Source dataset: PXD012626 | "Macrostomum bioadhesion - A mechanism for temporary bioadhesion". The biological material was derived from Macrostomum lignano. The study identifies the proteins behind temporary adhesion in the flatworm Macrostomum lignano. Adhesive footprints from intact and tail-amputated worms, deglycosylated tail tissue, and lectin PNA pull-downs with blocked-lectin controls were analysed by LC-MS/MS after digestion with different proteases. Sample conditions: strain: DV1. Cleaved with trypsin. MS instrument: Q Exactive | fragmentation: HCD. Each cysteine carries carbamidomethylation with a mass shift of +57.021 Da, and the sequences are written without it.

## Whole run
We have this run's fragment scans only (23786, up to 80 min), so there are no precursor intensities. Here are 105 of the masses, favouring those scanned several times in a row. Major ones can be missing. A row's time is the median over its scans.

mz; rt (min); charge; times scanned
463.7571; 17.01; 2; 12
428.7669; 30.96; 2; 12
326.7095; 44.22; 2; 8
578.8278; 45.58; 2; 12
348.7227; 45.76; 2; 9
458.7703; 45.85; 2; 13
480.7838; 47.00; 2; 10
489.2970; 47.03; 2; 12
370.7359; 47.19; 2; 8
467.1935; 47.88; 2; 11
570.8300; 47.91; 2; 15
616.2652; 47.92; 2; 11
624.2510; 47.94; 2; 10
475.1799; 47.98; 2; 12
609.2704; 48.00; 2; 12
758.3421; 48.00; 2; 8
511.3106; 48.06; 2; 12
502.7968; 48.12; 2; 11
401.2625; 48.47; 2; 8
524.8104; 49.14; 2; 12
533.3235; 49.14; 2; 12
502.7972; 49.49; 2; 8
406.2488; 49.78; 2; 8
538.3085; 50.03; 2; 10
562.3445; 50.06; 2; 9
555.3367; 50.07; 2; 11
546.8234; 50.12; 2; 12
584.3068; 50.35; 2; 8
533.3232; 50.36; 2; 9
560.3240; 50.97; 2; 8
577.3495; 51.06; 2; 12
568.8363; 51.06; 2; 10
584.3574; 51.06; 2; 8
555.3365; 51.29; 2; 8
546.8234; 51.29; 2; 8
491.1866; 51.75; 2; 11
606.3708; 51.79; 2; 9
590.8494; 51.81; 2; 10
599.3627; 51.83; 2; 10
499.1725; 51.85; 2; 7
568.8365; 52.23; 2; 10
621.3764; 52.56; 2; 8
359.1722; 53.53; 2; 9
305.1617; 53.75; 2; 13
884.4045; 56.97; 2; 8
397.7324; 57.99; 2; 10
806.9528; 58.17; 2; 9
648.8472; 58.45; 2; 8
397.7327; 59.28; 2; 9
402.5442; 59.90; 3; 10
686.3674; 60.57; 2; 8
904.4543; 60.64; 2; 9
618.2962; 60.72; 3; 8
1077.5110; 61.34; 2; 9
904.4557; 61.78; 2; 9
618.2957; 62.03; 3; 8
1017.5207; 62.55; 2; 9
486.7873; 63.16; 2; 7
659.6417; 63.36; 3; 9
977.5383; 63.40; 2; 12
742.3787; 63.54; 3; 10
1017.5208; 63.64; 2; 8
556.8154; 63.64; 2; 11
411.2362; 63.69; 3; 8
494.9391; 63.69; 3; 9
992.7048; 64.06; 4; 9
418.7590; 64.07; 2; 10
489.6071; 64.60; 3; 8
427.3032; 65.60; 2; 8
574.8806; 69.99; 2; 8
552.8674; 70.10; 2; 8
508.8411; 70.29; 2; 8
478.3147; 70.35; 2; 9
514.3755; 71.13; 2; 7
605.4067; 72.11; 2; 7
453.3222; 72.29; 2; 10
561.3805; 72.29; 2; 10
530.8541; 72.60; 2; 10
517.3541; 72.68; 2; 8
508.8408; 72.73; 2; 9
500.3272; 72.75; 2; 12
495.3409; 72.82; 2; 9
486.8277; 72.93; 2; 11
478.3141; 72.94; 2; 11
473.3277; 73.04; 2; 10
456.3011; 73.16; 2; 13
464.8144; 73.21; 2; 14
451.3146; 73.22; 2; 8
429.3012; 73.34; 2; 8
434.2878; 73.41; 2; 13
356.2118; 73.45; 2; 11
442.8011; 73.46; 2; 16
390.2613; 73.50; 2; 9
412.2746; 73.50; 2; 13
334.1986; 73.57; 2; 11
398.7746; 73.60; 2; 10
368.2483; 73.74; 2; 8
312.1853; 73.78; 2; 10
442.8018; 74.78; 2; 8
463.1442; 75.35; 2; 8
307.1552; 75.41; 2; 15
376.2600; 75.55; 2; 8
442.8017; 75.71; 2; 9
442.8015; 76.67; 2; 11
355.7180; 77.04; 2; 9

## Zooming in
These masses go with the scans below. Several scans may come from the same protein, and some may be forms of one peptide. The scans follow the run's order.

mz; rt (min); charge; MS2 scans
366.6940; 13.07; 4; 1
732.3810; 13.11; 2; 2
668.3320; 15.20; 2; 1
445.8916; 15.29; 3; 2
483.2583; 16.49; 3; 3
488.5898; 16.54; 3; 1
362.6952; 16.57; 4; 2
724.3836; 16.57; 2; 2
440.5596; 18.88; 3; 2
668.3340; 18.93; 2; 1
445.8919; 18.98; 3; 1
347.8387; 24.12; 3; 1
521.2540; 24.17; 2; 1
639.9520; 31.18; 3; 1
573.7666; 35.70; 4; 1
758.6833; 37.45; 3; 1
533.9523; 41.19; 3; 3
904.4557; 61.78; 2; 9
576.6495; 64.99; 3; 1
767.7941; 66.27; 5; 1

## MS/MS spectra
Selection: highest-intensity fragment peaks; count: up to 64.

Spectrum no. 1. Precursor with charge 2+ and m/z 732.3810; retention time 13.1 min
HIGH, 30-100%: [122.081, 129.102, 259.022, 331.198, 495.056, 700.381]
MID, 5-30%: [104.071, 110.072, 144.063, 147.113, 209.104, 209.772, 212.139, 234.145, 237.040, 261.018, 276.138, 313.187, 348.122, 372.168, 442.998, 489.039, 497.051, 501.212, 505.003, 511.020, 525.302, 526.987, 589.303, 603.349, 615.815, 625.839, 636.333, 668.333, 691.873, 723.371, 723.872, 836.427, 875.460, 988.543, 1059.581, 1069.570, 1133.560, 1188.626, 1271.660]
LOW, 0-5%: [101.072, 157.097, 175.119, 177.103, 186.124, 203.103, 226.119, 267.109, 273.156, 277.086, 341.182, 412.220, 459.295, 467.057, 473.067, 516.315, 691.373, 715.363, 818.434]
Proposed peptides: {"KM[Oxidation]EALGSQSGKPSK": "confident"}
Fragment ions: 101.072: immonium Q | 129.102: y_1-H2O | 147.113: y_1 | 212.139: b_2-CH4SO | 234.145: y_2 | 273.156: internal SGK | 276.138: b_2 | 313.187: y_3-H2O | 331.198: y_3 | 341.182: b_3-CH4SO | 348.122: internal M[Oxidation]EA | 412.220: b_4-CH4SO | 459.295: y_4 | 516.315: y_5 | 525.302: b_5-CH4SO | 589.303: b_5 | 603.349: y_6 | 615.815: b_12++ | 636.333: y_13-CH4SO++ | 668.333: y_13++ | 700.381: precursor-CH4SO++ | 723.371: precursor-H2O++ | 723.872: precursor-NH3++ | 818.434: y_8 | 875.460: y_9 | 988.543: y_10 | 1059.581: y_11 | 1069.570: b_11-CH4SO | 1133.560: b_11 | 1188.626: y_12 | 1271.660: y_13-CH4SO

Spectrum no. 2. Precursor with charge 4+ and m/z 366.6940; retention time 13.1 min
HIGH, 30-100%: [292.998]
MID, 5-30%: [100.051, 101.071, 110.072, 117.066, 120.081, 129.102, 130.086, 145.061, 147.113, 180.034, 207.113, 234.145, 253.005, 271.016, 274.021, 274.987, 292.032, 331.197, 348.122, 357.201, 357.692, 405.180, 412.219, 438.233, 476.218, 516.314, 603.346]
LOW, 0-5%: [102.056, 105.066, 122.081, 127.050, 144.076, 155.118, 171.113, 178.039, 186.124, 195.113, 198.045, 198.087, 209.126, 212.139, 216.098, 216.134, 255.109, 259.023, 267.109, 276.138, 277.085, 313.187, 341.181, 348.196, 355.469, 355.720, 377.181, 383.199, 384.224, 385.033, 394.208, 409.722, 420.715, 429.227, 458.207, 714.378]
Same neutral mass as scan 1, at another charge and at about the same time. Shared peaks include scan 1's b_2, y_1, y_2, y_3, y_5 and y_6.
Proposed peptides: {"KM[Oxidation]EALGSQSGKPSK": "confident"}
Fragment ions: 101.071: immonium Q | 102.056: immonium E | 129.102: y_1-H2O | 130.086: y_1-NH3 | 147.113: y_1 | 212.139: b_2-CH4SO | 216.134: y_2-H2O | 234.145: y_2 | 276.138: b_2 | 313.187: y_3-H2O | 331.197: y_3 | 341.181: b_3-CH4SO | 348.122: internal M[Oxidation]EA | 357.201: y_7-H2O++ | 357.692: y_7-NH3++ | 377.181: a_3 | 405.180: b_3 | 409.722: y_8++ | 412.219: b_4-CH4SO | 429.227: y_9-H2O++ | 438.233: y_9++ | 458.207: b_4-H2O | 476.218: b_4 | 516.314: y_5 | 603.346: y_6 | 714.378: y_7-NH3

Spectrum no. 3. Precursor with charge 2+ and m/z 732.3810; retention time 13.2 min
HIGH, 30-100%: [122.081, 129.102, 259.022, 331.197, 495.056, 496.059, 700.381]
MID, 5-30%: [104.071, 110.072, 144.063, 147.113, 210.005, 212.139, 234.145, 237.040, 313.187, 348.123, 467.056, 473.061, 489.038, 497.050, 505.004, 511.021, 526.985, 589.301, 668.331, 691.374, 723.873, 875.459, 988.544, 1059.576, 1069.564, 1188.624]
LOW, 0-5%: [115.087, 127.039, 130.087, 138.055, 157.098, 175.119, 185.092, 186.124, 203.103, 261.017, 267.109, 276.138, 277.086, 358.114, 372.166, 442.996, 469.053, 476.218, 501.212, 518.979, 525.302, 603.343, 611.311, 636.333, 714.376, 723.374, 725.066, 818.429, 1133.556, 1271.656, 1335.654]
Same precursor as scan 1 and at about the same time. Recurring here: that scan's y_3, y_6, y_8, y_9, y_10, y_11, y_12 and y_13++.
Proposed peptides: {"KM[Oxidation]EALGSQSGKPSK": "confident"}
Fragment ions: 129.102: y_1-H2O | 130.087: y_1-NH3 | 147.113: y_1 | 212.139: b_2-CH4SO | 234.145: y_2 | 276.138: b_2 | 313.187: y_3-H2O | 331.197: y_3 | 348.123: internal M[Oxidation]EA | 476.218: b_4 | 525.302: b_5-CH4SO | 589.301: b_5 | 603.343: y_6 | 636.333: y_13-CH4SO++ | 668.331: y_13++ | 700.381: precursor-CH4SO++ | 714.376: y_7-NH3 | 723.374: precursor-H2O++ | 723.873: precursor-NH3++ | 818.429: y_8 | 875.459: y_9 | 988.544: y_10 | 1059.576: y_11 | 1069.564: b_11-CH4SO | 1133.556: b_11 | 1188.624: y_12 | 1271.656: y_13-CH4SO | 1335.654: y_13

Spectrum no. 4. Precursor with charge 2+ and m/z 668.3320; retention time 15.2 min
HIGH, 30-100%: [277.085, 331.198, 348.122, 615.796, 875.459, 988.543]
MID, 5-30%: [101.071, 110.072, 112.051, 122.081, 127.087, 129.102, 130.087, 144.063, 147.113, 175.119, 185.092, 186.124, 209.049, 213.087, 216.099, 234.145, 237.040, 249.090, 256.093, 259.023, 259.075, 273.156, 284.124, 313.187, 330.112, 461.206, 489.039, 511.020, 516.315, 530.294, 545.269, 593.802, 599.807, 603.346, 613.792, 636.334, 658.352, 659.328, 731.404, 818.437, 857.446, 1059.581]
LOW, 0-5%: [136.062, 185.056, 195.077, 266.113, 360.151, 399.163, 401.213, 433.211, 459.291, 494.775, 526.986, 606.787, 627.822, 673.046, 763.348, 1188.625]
Compared with scan 2, this peptide measures about 128.10 Da lighter. The peaks in common include scan 2's y_1, y_2, y_3, y_5 and y_6. Moved by the same mass: that scan's b_3 to 277.085 (b_2 here), b_4 to 348.122 (b_3 here).
Proposed peptides: {"M[Oxidation]EALGSQSGKPSK": "confident"}
Fragment ions: 101.071: immonium Q | 129.102: y_1-H2O | 130.087: y_1-NH3 | 147.113: y_1 | 185.092: internal PS | 186.124: internal GK | 213.087: b_2-CH4SO | 216.099: internal SQ | 234.145: y_2 | 249.090: a_2 | 259.075: b_2-H2O | 273.156: internal SGK | 277.085: b_2 | 284.124: b_3-CH4SO | 313.187: y_3-H2O | 330.112: b_3-H2O | 331.198: y_3 | 348.122: b_3 | 360.151: internal GSQS | 401.213: y_8-NH3++ | 433.211: a_4 | 459.291: y_4 | 461.206: b_4 | 494.775: y_10++ | 516.315: y_5 | 530.294: y_11++ | 603.346: y_6 | 636.334: precursor-CH4SO++ | 659.328: precursor-H2O++ | 731.404: y_7 | 818.437: y_8 | 857.446: y_9-H2O | 875.459: y_9 | 988.543: y_10 | 1059.581: y_11 | 1188.625: y_12

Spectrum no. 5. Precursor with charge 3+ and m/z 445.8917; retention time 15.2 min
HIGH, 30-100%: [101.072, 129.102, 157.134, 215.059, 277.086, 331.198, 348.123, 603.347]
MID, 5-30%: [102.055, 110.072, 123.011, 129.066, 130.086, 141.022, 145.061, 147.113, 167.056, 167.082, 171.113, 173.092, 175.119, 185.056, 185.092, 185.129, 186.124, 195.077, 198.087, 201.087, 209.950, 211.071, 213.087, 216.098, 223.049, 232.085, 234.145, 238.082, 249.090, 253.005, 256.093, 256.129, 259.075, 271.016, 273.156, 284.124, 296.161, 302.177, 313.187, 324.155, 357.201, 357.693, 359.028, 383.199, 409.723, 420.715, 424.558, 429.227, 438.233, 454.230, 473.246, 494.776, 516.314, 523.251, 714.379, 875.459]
The same neutral mass as scan 4, at another charge and at about the same time. Shared peaks include scan 4's b_3, y_1, y_2, y_3, y_5, y_6, y_9 and y_10++.
Proposed peptides: {"M[Oxidation]EALGSQSGKPSK": "confident"}
Fragment ions: 101.072: immonium Q | 102.055: immonium E | 129.102: y_1-H2O | 130.086: y_1-NH3 | 145.061: internal GS | 147.113: y_1 | 157.134: internal AL-CO | 167.082: internal PS-H2O | 171.113: internal LG | 173.092: internal EA-CO | 185.092: internal PS | 185.129: internal AL | 186.124: internal GK | 198.087: internal SQ-H2O | 201.087: internal EA | 213.087: b_2-CH4SO | 216.098: internal SQ | 234.145: y_2 | 249.090: a_2 | 259.075: b_2-H2O | 273.156: internal SGK | 277.086: b_2 | 284.124: b_3-CH4SO | 302.177: y_6++ | 313.187: y_3-H2O | 331.198: y_3 | 348.123: b_3 | 357.201: y_7-H2O++ | 357.693: y_7-NH3++ | 409.723: y_8++ | 424.558: precursor-CH4SO+++ | 429.227: y_9-H2O++ | 438.233: y_9++ | 454.230: b_5-CH4SO | 494.776: y_10++ | 516.314: y_5 | 603.347: y_6 | 714.379: y_7-NH3 | 875.459: y_9

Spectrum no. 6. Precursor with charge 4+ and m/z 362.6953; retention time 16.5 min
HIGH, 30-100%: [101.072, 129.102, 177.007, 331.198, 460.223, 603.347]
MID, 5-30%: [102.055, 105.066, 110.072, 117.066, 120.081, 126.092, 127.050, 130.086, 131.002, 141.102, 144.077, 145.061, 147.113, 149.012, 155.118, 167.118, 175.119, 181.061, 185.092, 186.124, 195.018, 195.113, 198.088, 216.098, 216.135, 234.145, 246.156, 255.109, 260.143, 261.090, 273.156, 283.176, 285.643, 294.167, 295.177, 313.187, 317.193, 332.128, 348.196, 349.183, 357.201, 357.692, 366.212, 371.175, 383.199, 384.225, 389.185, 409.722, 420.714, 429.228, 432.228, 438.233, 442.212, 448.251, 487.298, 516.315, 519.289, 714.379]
Relative to scan 2, this peptide measures about 15.99 Da lighter. Shared peaks include scan 2's y_1, y_2, y_3, y_5, y_6, y_8++ and y_9++. Moved by the same mass: that scan's b_2 to 260.143, b_3 to 389.185, b_4 to 460.223.
Proposed peptides: {"KMEALGSQSGKPSK": "confident"}
Fragment ions: 101.072: immonium Q | 102.055: immonium E | 117.066: internal GS-CO | 127.050: internal GS-H2O | 129.102: y_1-H2O | 130.086: y_1-NH3 | 145.061: internal GS | 147.113: y_1 | 185.092: internal PS | 186.124: internal GK | 198.088: internal SQ-H2O | 216.098: internal SQ | 216.135: y_2-H2O | 234.145: y_2 | 260.143: b_2 | 261.090: internal ME | 273.156: internal SGK | 283.176: internal GKP | 313.187: y_3-H2O | 331.198: y_3 | 332.128: internal MEA | 357.201: y_7-H2O++ | 357.692: y_7-NH3++ | 371.175: b_3-H2O | 389.185: b_3 | 409.722: y_8++ | 429.228: y_9-H2O++ | 432.228: a_4 | 438.233: y_9++ | 442.212: b_4-H2O | 460.223: b_4 | 516.315: y_5 | 603.347: y_6 | 714.379: y_7-NH3

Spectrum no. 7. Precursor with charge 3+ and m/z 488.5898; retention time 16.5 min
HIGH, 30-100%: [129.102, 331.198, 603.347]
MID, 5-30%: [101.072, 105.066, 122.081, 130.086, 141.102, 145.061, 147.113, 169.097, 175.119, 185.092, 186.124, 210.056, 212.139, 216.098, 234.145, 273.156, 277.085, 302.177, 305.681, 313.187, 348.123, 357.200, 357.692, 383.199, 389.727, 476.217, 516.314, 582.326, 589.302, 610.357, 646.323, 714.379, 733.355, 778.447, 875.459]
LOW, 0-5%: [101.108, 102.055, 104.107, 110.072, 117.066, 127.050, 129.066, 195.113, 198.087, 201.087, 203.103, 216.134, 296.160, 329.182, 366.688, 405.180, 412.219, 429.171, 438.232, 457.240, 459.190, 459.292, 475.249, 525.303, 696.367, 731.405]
Same neutral mass as scan 1, in a different charge state, but 3 min later. Shared peaks include that scan's b_5, y_1, y_2, y_3, y_4, y_5, y_6 and y_9.
Proposed peptides: {"KM[Oxidation]EALGSQSGKPSK": "confident"}
Fragment ions: 101.072: immonium Q | 101.108: a_1 | 102.055: immonium E | 117.066: internal GS-CO | 127.050: internal GS-H2O | 129.102: y_1-H2O | 130.086: y_1-NH3 | 145.061: internal GS | 147.113: y_1 | 185.092: internal PS | 186.124: internal GK | 198.087: internal SQ-H2O | 201.087: internal EA | 212.139: b_2-CH4SO | 216.098: internal SQ | 216.134: y_2-H2O | 234.145: y_2 | 273.156: internal SGK | 277.085: internal M[Oxidation]E | 302.177: y_6++ | 313.187: y_3-H2O | 329.182: internal ALGS | 331.198: y_3 | 348.123: internal M[Oxidation]EA | 357.200: y_7-H2O++ | 357.692: y_7-NH3++ | 405.180: b_3 | 412.219: b_4-CH4SO | 438.232: y_9++ | 459.190: b_4-NH3 | 459.292: y_4 | 476.217: b_4 | 516.314: y_5 | 525.303: b_5-CH4SO | 582.326: b_6-CH4SO | 589.302: b_5 | 603.347: y_6 | 646.323: b_6 | 714.379: y_7-NH3 | 731.405: y_7 | 733.355: b_7 | 875.459: y_9

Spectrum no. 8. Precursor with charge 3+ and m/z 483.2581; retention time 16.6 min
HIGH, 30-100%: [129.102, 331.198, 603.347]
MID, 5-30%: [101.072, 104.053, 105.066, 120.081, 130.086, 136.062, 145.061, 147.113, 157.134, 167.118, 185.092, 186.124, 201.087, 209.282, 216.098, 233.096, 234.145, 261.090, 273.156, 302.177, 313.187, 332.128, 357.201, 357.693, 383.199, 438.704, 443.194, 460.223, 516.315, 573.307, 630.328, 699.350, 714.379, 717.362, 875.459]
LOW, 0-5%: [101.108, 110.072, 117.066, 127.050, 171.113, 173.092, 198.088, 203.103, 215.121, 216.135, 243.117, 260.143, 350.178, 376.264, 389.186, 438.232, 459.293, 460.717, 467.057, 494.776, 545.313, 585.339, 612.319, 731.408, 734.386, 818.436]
The same neutral mass as scan 6, in a different charge state and at about the same time. Recurring here: that scan's b_3, b_4, y_1, y_2, y_3, y_5, y_6 and y_9++.
Proposed peptides: {"KMEALGSQSGKPSK": "confident"}
Fragment ions: 101.072: immonium Q | 101.108: a_1 | 104.053: immonium M | 117.066: internal GS-CO | 127.050: internal GS-H2O | 129.102: y_1-H2O | 130.086: y_1-NH3 | 145.061: internal GS | 147.113: y_1 | 171.113: internal LG | 173.092: internal EA-CO | 185.092: internal PS | 186.124: internal GK | 198.088: internal SQ-H2O | 201.087: internal EA | 216.098: internal SQ | 216.135: y_2-H2O | 233.096: internal ME-CO | 234.145: y_2 | 243.117: b_2-NH3 | 260.143: b_2 | 261.090: internal ME | 273.156: internal SGK | 302.177: y_6++ | 313.187: y_3-H2O | 331.198: y_3 | 332.128: internal MEA | 350.178: b_7-H2O++ | 357.201: y_7-H2O++ | 357.693: y_7-NH3++ | 389.186: b_3 | 438.232: y_9++ | 443.194: b_4-NH3 | 459.293: y_4 | 460.223: b_4 | 494.776: y_10++ | 516.315: y_5 | 545.313: a_5 | 573.307: b_5 | 585.339: y_6-H2O | 603.347: y_6 | 612.319: b_6-H2O | 630.328: b_6 | 699.350: b_7-H2O | 714.379: y_7-NH3 | 717.362: b_7 | 731.408: y_7 | 818.436: y_8 | 875.459: y_9

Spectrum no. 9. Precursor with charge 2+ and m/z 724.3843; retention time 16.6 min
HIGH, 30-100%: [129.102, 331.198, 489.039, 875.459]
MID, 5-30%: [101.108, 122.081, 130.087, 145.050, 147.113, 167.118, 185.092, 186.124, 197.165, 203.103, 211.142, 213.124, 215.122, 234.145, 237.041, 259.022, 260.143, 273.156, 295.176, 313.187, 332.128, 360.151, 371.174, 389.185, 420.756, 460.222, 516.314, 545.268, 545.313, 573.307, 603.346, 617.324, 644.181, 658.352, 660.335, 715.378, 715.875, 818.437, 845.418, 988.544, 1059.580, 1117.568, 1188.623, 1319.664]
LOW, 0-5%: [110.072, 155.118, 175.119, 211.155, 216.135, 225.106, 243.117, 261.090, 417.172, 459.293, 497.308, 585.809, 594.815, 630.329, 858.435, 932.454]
The same neutral mass as scan 8, in a different charge state and at about the same time. Recurring here: that scan's y_1, y_2, y_3, y_4, y_5, y_6, y_8 and y_9.
Proposed peptides: {"KMEALGSQSGKPSK": "confident"}
Fragment ions: 101.108: a_1 | 129.102: y_1-H2O | 130.087: y_1-NH3 | 147.113: y_1 | 185.092: internal PS | 186.124: internal GK | 216.135: y_2-H2O | 234.145: y_2 | 243.117: b_2-NH3 | 260.143: b_2 | 261.090: internal ME | 273.156: internal SGK | 313.187: y_3-H2O | 331.198: y_3 | 332.128: internal MEA | 360.151: internal GSQS | 371.174: b_3-H2O | 389.185: b_3 | 459.293: y_4 | 460.222: b_4 | 516.314: y_5 | 545.313: a_5 | 573.307: b_5 | 585.809: y_12-H2O++ | 594.815: y_12++ | 603.346: y_6 | 630.329: b_6 | 660.335: y_13++ | 715.378: precursor-H2O++ | 715.875: precursor-NH3++ | 818.437: y_8 | 845.418: b_8 | 858.435: y_9-NH3 | 875.459: y_9 | 932.454: b_9 | 988.544: y_10 | 1059.580: y_11 | 1117.568: b_11 | 1188.623: y_12 | 1319.664: y_13

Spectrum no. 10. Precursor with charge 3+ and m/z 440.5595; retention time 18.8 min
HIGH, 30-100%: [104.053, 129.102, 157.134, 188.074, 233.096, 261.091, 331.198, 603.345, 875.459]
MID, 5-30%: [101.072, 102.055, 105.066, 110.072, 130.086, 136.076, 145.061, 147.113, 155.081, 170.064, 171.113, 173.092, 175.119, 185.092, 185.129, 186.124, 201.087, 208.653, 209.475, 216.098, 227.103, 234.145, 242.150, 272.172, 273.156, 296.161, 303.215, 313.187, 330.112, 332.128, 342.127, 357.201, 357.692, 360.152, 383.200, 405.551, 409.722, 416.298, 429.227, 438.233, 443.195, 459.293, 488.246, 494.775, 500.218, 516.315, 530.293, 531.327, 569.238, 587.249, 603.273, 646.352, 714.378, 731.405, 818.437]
Compared with scan 4, this peptide measures about 15.99 Da lighter. Shared peaks include scan 4's y_4, y_5, y_6, y_7, y_8, y_9, y_10++ and y_11++. Moved by the same mass: that scan's b_2 to 261.091, b_3 to 332.128.
Proposed peptides: {"MEALGSQSGKPSK": "confident"}
Fragment ions: 101.072: immonium Q | 102.055: immonium E | 104.053: immonium M | 129.102: y_1-H2O | 130.086: y_1-NH3 | 145.061: internal GS | 147.113: y_1 | 157.134: internal AL-CO | 171.113: internal LG | 173.092: internal EA-CO | 185.092: internal PS | 185.129: internal AL | 186.124: internal GK | 201.087: internal EA | 216.098: internal SQ | 233.096: a_2 | 234.145: y_2 | 242.150: internal ALG | 261.091: b_2 | 273.156: internal SGK | 313.187: y_3-H2O | 331.198: y_3 | 332.128: b_3 | 357.201: y_7-H2O++ | 357.692: y_7-NH3++ | 360.152: internal GSQS | 409.722: y_8++ | 429.227: y_9-H2O++ | 438.233: y_9++ | 459.293: y_4 | 494.775: y_10++ | 516.315: y_5 | 530.293: y_11++ | 603.345: y_6 | 714.378: y_7-NH3 | 731.405: y_7 | 818.437: y_8 | 875.459: y_9

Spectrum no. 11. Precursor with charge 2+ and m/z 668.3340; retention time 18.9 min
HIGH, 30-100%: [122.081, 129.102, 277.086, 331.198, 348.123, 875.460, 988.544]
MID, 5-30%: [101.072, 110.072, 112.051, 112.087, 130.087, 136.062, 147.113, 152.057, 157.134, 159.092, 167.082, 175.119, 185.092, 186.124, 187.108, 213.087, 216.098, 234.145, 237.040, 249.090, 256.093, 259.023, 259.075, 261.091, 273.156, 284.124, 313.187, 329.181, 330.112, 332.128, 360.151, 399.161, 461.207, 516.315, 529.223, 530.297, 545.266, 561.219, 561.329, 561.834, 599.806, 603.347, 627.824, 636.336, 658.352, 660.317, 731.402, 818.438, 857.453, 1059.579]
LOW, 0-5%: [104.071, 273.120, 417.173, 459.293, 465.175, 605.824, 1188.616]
Same neutral mass as scan 5, in a different charge state, but 4 min later. Shared peaks include scan 5's b_2, b_3, y_1, y_2, y_3, y_5, y_6 and y_9.
Proposed peptides: {"M[Oxidation]EALGSQSGKPSK": "confident"}
Fragment ions: 101.072: immonium Q | 129.102: y_1-H2O | 130.087: y_1-NH3 | 147.113: y_1 | 167.082: internal PS-H2O | 185.092: internal PS | 186.124: internal GK | 213.087: b_2-CH4SO | 216.098: internal SQ | 234.145: y_2 | 249.090: a_2 | 259.075: b_2-H2O | 273.120: internal GSQ | 273.156: internal SGK | 277.086: b_2 | 284.124: b_3-CH4SO | 313.187: y_3-H2O | 329.181: internal ALGS | 330.112: b_3-H2O | 331.198: y_3 | 348.123: b_3 | 360.151: internal GSQS | 459.293: y_4 | 461.207: b_4 | 516.315: y_5 | 530.297: y_11++ | 603.347: y_6 | 636.336: precursor-CH4SO++ | 731.402: y_7 | 818.438: y_8 | 857.453: y_9-H2O | 875.460: y_9 | 988.544: y_10 | 1059.579: y_11 | 1188.616: y_12

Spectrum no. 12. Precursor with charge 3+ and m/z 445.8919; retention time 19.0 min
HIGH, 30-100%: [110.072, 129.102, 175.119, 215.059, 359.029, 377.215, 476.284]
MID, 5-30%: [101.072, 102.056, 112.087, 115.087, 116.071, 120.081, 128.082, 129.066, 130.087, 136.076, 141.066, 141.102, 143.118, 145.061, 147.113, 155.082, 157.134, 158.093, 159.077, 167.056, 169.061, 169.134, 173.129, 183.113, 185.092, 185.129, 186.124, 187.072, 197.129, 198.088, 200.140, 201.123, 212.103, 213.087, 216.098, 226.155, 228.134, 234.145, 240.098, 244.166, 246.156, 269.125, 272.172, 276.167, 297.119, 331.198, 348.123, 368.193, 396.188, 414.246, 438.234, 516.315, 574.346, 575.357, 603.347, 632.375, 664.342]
The same neutral mass as scan 11, at another charge and at about the same time. Recurring here: that scan's b_3, y_1, y_2, y_3, y_5 and y_6.
Proposed peptides: {"M[Oxidation]EALGSQSGKPSK": "fairly confident"}
Fragment ions: 101.072: immonium Q | 102.056: immonium E | 129.102: y_1-H2O | 130.087: y_1-NH3 | 147.113: y_1 | 213.087: b_2-CH4SO | 234.145: y_2 | 331.198: y_3 | 348.123: b_3 | 438.234: y_9++ | 516.315: y_5 | 603.347: y_6

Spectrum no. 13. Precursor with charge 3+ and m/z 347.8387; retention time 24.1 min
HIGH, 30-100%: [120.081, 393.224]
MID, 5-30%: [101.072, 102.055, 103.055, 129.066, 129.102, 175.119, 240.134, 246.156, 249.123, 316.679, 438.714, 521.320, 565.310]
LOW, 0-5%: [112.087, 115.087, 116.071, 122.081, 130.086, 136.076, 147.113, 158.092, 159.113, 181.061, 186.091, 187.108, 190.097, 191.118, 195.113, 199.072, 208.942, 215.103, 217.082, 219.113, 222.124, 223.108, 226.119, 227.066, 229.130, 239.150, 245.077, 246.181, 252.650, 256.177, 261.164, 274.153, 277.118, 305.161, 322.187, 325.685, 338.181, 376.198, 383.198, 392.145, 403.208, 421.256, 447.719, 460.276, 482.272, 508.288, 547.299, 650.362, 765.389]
Proposed peptides: {"FEDEKFAR": "confident"}
Fragment ions: 102.055: immonium E | 112.087: immonium R-NH3 | 120.081: immonium F | 158.092: y_1-NH3 | 175.119: y_1 | 191.118: internal FA-CO | 217.082: internal ED-CO | 219.113: internal FA | 227.066: internal ED-H2O | 229.130: y_2-NH3 | 245.077: internal ED | 246.156: y_2 | 249.123: a_2 | 252.650: y_4-NH3++ | 261.164: y_4++ | 277.118: b_2 | 316.679: y_5-H2O++ | 325.685: y_5++ | 376.198: y_3-NH3 | 383.198: y_6++ | 392.145: b_3 | 393.224: y_3 | 438.714: y_7-H2O++ | 447.719: y_7++ | 521.320: y_4 | 650.362: y_5 | 765.389: y_6

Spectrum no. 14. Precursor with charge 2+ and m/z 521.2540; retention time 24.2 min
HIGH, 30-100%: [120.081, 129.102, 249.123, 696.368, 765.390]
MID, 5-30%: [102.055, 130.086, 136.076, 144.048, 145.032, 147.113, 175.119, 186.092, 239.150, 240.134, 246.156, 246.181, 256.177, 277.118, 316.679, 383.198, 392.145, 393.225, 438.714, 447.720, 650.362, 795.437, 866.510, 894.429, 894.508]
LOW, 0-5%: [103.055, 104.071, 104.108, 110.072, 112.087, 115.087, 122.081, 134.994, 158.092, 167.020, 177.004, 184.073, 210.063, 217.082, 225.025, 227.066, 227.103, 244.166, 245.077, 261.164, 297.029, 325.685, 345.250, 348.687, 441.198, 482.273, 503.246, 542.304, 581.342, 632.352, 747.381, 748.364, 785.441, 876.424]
Same neutral mass as scan 13, in a different charge state and at about the same time. Shared peaks include scan 13's y_2, y_3, y_4++, y_5, y_5++, y_6, y_6++ and y_7++.
Proposed peptides: {"FEDEKFAR": "confident"}
Fragment ions: 102.055: immonium E | 112.087: immonium R-NH3 | 120.081: immonium F | 158.092: y_1-NH3 | 175.119: y_1 | 217.082: internal ED-CO | 227.066: internal ED-H2O | 245.077: internal ED | 246.156: y_2 | 249.123: a_2 | 261.164: y_4++ | 277.118: b_2 | 316.679: y_5-H2O++ | 325.685: y_5++ | 383.198: y_6++ | 392.145: b_3 | 393.225: y_3 | 438.714: y_7-H2O++ | 447.720: y_7++ | 632.352: y_5-H2O | 650.362: y_5 | 747.381: y_6-H2O | 748.364: y_6-NH3 | 765.390: y_6 | 876.424: y_7-H2O | 894.429: y_7
Looks chimeric with: VRPEVDVVK [z=2] - 147.113: y_1 | 246.181: y_2 | 256.177: b_2 | 345.250: y_3 | 482.273: b_4 | 581.342: b_5 | 696.368: b_6 | 785.441: y_7 | 795.437: b_7 | 894.508: b_8

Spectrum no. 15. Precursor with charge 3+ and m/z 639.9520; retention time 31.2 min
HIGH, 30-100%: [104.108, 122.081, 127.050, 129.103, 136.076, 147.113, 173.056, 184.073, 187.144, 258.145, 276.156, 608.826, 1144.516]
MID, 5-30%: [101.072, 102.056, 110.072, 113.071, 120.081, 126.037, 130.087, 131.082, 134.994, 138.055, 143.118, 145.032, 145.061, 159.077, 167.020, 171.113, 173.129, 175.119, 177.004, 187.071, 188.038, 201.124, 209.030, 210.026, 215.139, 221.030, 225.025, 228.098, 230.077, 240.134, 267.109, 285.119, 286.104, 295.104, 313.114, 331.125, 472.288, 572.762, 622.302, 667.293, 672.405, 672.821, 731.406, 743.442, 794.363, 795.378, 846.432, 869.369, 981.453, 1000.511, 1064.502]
Proposed peptides: {"GN[Deamidated]GTGGESIYGEKFEDEK": "confident"}
Fragment ions: 102.056: immonium E | 120.081: immonium F | 129.103: y_1-H2O | 130.087: y_1-NH3 | 136.076: immonium Y | 145.061: a_2 | 147.113: y_1 | 173.056: b_2 | 230.077: b_3 | 258.145: y_2-H2O | 276.156: y_2 | 313.114: b_4-H2O | 331.125: b_4 | 572.762: y_9++ | 667.293: y_5 | 672.821: y_11++ | 794.363: y_14++ | 981.453: y_8 | 1144.516: y_9

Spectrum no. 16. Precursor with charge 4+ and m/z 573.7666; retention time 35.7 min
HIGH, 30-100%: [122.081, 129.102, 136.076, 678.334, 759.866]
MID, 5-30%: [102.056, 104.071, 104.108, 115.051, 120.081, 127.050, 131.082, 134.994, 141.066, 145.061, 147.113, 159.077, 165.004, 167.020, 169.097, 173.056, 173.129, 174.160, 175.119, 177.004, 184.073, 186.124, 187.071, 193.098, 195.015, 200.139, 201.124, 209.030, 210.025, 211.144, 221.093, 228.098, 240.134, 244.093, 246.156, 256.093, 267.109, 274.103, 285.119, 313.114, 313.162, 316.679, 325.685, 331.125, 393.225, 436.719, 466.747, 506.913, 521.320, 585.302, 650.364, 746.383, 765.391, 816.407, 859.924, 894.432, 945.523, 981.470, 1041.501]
Relative to scan 15, this peptide measures about 374.20 Da heavier. Recurring here: scan 15's b_2 and b_4. Shifted by that mass, divided by the ion's charge: that scan's y_1 to 521.320 (y_4 here), y_2 to 650.364 (y_5 here), y_5 to 1041.501 (y_8 here), y_9++ to 759.866 (y_12++ here), y_11++ to 859.924 (y_14++ here).
Proposed peptides: {"GN[Deamidated]GTGGESIYGEKFEDEKFAR": "fairly confident"}
Fragment ions: 102.056: immonium E | 120.081: immonium F | 136.076: immonium Y | 145.061: a_2 | 173.056: b_2 | 175.119: y_1 | 244.093: internal GGE | 246.156: y_2 | 256.093: internal N[Deamidated]GT-H2O | 274.103: internal N[Deamidated]GT | 313.114: b_4-H2O | 316.679: y_5-H2O++ | 325.685: y_5++ | 331.125: b_4 | 393.225: y_3 | 506.913: y_12+++ | 521.320: y_4 | 585.302: y_9++ | 650.364: y_5 | 678.334: y_11++ | 759.866: y_12++ | 765.391: y_6 | 816.407: y_13++ | 859.924: y_14++ | 894.432: y_7 | 981.470: y_17++ | 1041.501: y_8

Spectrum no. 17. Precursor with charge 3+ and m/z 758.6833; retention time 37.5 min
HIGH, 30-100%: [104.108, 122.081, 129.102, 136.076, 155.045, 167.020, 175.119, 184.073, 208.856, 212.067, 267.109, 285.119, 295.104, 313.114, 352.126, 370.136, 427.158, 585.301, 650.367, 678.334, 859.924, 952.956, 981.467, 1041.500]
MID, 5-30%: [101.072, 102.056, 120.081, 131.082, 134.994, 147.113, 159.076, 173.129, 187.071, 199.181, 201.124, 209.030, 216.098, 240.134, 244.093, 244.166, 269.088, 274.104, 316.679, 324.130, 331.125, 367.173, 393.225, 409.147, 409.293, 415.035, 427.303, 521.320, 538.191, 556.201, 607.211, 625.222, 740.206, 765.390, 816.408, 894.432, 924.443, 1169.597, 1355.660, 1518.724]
Compared with scan 16, this peptide measures about 18.01 Da lighter. The peaks in common include scan 16's y_6, y_7, y_8, y_9++, y_11++, y_13++, y_14++ and y_17++. Moved by the same mass: that scan's b_2 to 155.045, b_4 to 313.114.
Proposed peptides: {"GN[Ammonia-loss]GTGGESIYGEKFEDEKFAR": "leaning"}
Fragment ions: 102.056: immonium E | 120.081: immonium F | 131.082: internal GT-CO | 136.076: immonium Y | 155.045: b_2 | 159.076: internal GT | 173.129: internal SI-CO | 175.119: y_1 | 184.073: a_3 | 187.071: internal GE | 201.124: internal SI | 212.067: b_3 | 216.098: internal GTG | 244.093: internal GGE | 274.104: internal GES | 285.119: a_4 | 295.104: b_4-H2O | 313.114: b_4 | 316.679: y_5-H2O++ | 331.125: internal GGES | 352.126: b_5-H2O | 370.136: b_5 | 393.225: y_3 | 409.147: b_6-H2O | 427.158: b_6 | 521.320: y_4 | 538.191: b_7-H2O | 556.201: b_7 | 585.301: y_9++ | 625.222: b_8-H2O | 650.367: y_5 | 678.334: y_11++ | 765.390: y_6 | 816.408: y_13++ | 859.924: y_14++ | 894.432: y_7 | 924.443: y_15++ | 952.956: y_16++ | 981.467: y_17++ | 1041.500: y_8 | 1169.597: y_9 | 1355.660: y_11 | 1518.724: y_12

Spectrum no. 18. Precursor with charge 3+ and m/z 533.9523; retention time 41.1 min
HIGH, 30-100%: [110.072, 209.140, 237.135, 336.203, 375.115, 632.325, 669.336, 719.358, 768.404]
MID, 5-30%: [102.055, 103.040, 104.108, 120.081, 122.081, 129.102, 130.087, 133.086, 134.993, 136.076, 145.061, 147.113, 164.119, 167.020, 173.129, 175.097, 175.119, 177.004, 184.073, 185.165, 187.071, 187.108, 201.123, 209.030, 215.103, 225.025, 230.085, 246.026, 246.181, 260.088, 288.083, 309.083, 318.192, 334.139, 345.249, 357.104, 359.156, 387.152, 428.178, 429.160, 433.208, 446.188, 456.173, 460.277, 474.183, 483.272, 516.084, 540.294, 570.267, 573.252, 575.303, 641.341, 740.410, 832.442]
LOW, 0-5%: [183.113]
Proposed peptides: {"HVVFGEVISGDDVVK": "confident"}
Fragment ions: 102.055: immonium E | 110.072: immonium H | 120.081: immonium F | 129.102: y_1-H2O | 130.087: y_1-NH3 | 145.061: internal SG | 147.113: y_1 | 173.129: y_3++ | 183.113: internal IS-H2O | 187.071: internal GE | 187.108: internal DV-CO | 201.123: internal IS | 209.140: a_2 | 215.103: internal DV | 237.135: b_2 | 246.181: y_2 | 260.088: internal SGD | 288.083: internal GDD | 318.192: b_3-H2O | 334.139: internal FGE | 336.203: b_3 | 345.249: y_3 | 375.115: internal SGDD | 387.152: internal GDDV | 433.208: internal VFGE | 460.277: y_4 | 483.272: b_4 | 540.294: b_5 | 575.303: y_5 | 632.325: y_6 | 641.341: a_6 | 669.336: b_6 | 719.358: y_7 | 740.410: a_7 | 768.404: b_7 | 832.442: y_8

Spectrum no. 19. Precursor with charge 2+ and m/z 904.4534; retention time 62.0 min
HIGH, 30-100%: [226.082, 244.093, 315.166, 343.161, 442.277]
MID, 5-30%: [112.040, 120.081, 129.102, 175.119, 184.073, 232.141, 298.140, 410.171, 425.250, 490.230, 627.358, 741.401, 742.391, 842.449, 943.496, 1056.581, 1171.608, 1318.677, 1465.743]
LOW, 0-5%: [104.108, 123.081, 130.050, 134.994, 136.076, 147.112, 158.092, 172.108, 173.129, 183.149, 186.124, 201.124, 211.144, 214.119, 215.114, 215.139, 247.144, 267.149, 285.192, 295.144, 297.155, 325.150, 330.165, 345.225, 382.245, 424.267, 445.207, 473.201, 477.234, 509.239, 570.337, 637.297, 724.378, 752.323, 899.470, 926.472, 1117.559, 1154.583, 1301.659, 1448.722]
Proposed peptides: {"[Acetyl]-SNVFFDITTNGQPLGR": "confident"}
Fragment ions: 120.081: immonium F | 130.050: b_1 | 158.092: y_1-NH3 | 175.119: y_1 | 183.149: internal PL-CO | 186.124: internal NV-CO | 211.144: internal PL | 214.119: internal NV | 215.114: y_2-NH3 | 215.139: internal IT | 226.082: b_2-H2O | 232.141: y_2 | 244.093: b_2 | 247.144: internal VF | 267.149: internal FF-CO | 295.144: internal FF | 315.166: a_3 | 325.150: b_3-H2O | 330.165: internal DIT | 343.161: b_3 | 345.225: y_3 | 410.171: internal FFD | 424.267: y_4-H2O | 425.250: y_4-NH3 | 442.277: y_4 | 473.201: b_4-NH3 | 477.234: internal FDIT | 490.230: b_4 | 509.239: internal VFFD | 570.337: y_5 | 627.358: y_6 | 637.297: b_5 | 724.378: y_7-NH3 | 741.401: y_7 | 752.323: b_6 | 842.449: y_8 | 926.472: y_9-NH3 | 943.496: y_9 | 1056.581: y_10 | 1154.583: y_11-NH3 | 1171.608: y_11 | 1301.659: y_12-NH3 | 1318.677: y_12 | 1448.722: y_13-NH3 | 1465.743: y_13

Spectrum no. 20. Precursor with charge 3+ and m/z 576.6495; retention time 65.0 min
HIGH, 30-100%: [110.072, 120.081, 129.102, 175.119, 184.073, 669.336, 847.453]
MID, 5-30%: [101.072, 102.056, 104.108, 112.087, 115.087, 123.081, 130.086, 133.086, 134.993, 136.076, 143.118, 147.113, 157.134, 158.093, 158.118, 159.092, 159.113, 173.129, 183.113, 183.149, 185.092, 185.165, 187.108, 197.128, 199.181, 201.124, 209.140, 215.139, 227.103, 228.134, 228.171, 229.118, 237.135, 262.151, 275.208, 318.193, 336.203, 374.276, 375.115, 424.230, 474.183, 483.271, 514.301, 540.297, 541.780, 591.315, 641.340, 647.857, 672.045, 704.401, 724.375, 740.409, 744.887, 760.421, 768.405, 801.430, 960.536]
Compared with scan 18, the neutral mass is about 128.09 Da heavier. Shared peaks include that scan's b_2, b_3, b_4, b_5, b_6, b_7 and y_1. Moved by the same mass: scan 18's y_2 to 374.276 (y_3 here), y_6 to 760.421 (y_7 here), y_7 to 847.453 (y_8 here), y_8 to 960.536 (y_9 here).
Proposed peptides: {"HVVFGEVISGDDVVKK": "confident"}
Fragment ions: 102.056: immonium E | 110.072: immonium H | 120.081: immonium F | 129.102: y_1-H2O | 130.086: y_1-NH3 | 147.113: y_1 | 209.140: a_2 | 237.135: b_2 | 275.208: y_2 | 318.193: b_3-H2O | 336.203: b_3 | 374.276: y_3 | 375.115: internal SGDD | 424.230: y_8++ | 483.271: b_4 | 540.297: b_5 | 641.340: a_6 | 669.336: b_6 | 740.409: a_7 | 760.421: y_7 | 768.405: b_7 | 847.453: y_8 | 960.536: y_9

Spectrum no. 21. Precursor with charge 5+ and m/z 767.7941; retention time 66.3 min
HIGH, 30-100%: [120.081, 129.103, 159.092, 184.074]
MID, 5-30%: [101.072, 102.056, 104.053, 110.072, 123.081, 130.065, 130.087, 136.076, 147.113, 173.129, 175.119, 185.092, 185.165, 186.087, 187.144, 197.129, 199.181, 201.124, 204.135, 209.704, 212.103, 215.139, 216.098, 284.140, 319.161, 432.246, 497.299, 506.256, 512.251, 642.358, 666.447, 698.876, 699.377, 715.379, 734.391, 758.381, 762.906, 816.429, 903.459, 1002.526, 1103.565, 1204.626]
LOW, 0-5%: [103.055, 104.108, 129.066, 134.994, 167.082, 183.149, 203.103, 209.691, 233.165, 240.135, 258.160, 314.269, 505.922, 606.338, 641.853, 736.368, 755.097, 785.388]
Proposed peptides: {"KHEKPFLLSMANAGPNTNGSQFFITTVSTPWLDGK isolated at M+1": "leaning", "KHEKPFLLSMANAGPNTN[Deamidated]GSQFFITTVSTPWLDGK": "doubtful"}
The extra dalton could be deamidation or an isotope peak.
Fragment ions under the best match: 101.072: immonium Q | 102.056: immonium E | 104.053: immonium M | 110.072: immonium H | 120.081: immonium F | 129.066: internal AG | 129.103: y_1-H2O | 130.087: y_1-NH3 | 147.113: y_1 | 159.092: immonium W | 173.129: internal LS-CO | 185.092: internal TT-H2O | 186.087: internal AN | 187.144: internal IT-CO | 197.129: internal IT-H2O | 201.124: internal LS | 203.103: internal TT | 204.135: y_2 | 212.103: internal PN | 215.139: internal IT | 216.098: internal NT | 284.140: internal PW | 319.161: y_3 | 432.246: y_4 | 497.299: b_8++ | 512.251: internal PWLD | 606.338: b_10++ | 641.853: b_11++ | 642.358: b_11++ isotope | 698.876: b_12++ | 699.377: b_12++ isotope | 715.379: y_6 | 734.391: b_13++ | 762.906: b_14++ | 816.429: y_7 | 903.459: y_8 | 1002.526: y_9 | 1103.565: y_10 | 1204.626: y_11

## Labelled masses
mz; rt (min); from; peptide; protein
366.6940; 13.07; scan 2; KM[Oxidation]EALGSQSGKPSK; peptidylprolyl isomerase (A0A1I8I3L9)
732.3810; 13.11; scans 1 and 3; KM[Oxidation]EALGSQSGKPSK; peptidylprolyl isomerase (A0A1I8I3L9)
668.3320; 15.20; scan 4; M[Oxidation]EALGSQSGKPSK; peptidylprolyl isomerase (A0A1I8I3L9)
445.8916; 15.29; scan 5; M[Oxidation]EALGSQSGKPSK; peptidylprolyl isomerase (A0A1I8I3L9)
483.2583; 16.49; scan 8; KMEALGSQSGKPSK; peptidylprolyl isomerase (A0A1I8I3L9)
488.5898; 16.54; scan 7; KM[Oxidation]EALGSQSGKPSK; peptidylprolyl isomerase (A0A1I8I3L9)
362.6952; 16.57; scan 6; KMEALGSQSGKPSK; peptidylprolyl isomerase (A0A1I8I3L9)
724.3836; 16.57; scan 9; KMEALGSQSGKPSK; peptidylprolyl isomerase (A0A1I8I3L9)
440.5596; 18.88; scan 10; MEALGSQSGKPSK; peptidylprolyl isomerase (A0A1I8I3L9)
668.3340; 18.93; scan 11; M[Oxidation]EALGSQSGKPSK; peptidylprolyl isomerase (A0A1I8I3L9)
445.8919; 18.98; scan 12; M[Oxidation]EALGSQSGKPSK; peptidylprolyl isomerase (A0A1I8I3L9)
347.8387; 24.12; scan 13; FEDEKFAR; peptidylprolyl isomerase (A0A1I8I3L9)
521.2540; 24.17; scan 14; FEDEKFAR; peptidylprolyl isomerase (A0A1I8I3L9)
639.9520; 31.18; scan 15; GN[Deamidated]GTGGESIYGEKFEDEK; peptidylprolyl isomerase (A0A1I8I3L9)
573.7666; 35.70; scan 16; GN[Deamidated]GTGGESIYGEKFEDEKFAR; peptidylprolyl isomerase (A0A1I8I3L9)
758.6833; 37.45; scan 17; GN[Ammonia-loss]GTGGESIYGEKFEDEKFAR (uncertain); peptidylprolyl isomerase (A0A1I8I3L9), if the peptide is right
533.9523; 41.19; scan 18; HVVFGEVISGDDVVK; peptidylprolyl isomerase (A0A1I8I3L9)
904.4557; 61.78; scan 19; [Acetyl]-SNVFFDITTNGQPLGR; peptidylprolyl isomerase (A0A1I8I3L9)
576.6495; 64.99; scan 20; HVVFGEVISGDDVVKK; peptidylprolyl isomerase (A0A1I8I3L9)
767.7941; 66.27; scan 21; KHEKPFLLSMANAGPNTNGSQFFITTVSTPWLDGK isolated at M+1 (uncertain); peptidylprolyl isomerase (A0A1I8I3L9)

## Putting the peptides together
- Scans 1, 2, 3, 4, 5, 6, 7, 8, 9, 10, 11, 12, 13, 14, 15, 16, 18, 19, 20 and 21: 9 peptides of peptidylprolyl isomerase (A0A1I8I3L9). These scans cover residues 75-159 and 163-178 of its 330 residues. Scan 17 may belong here too.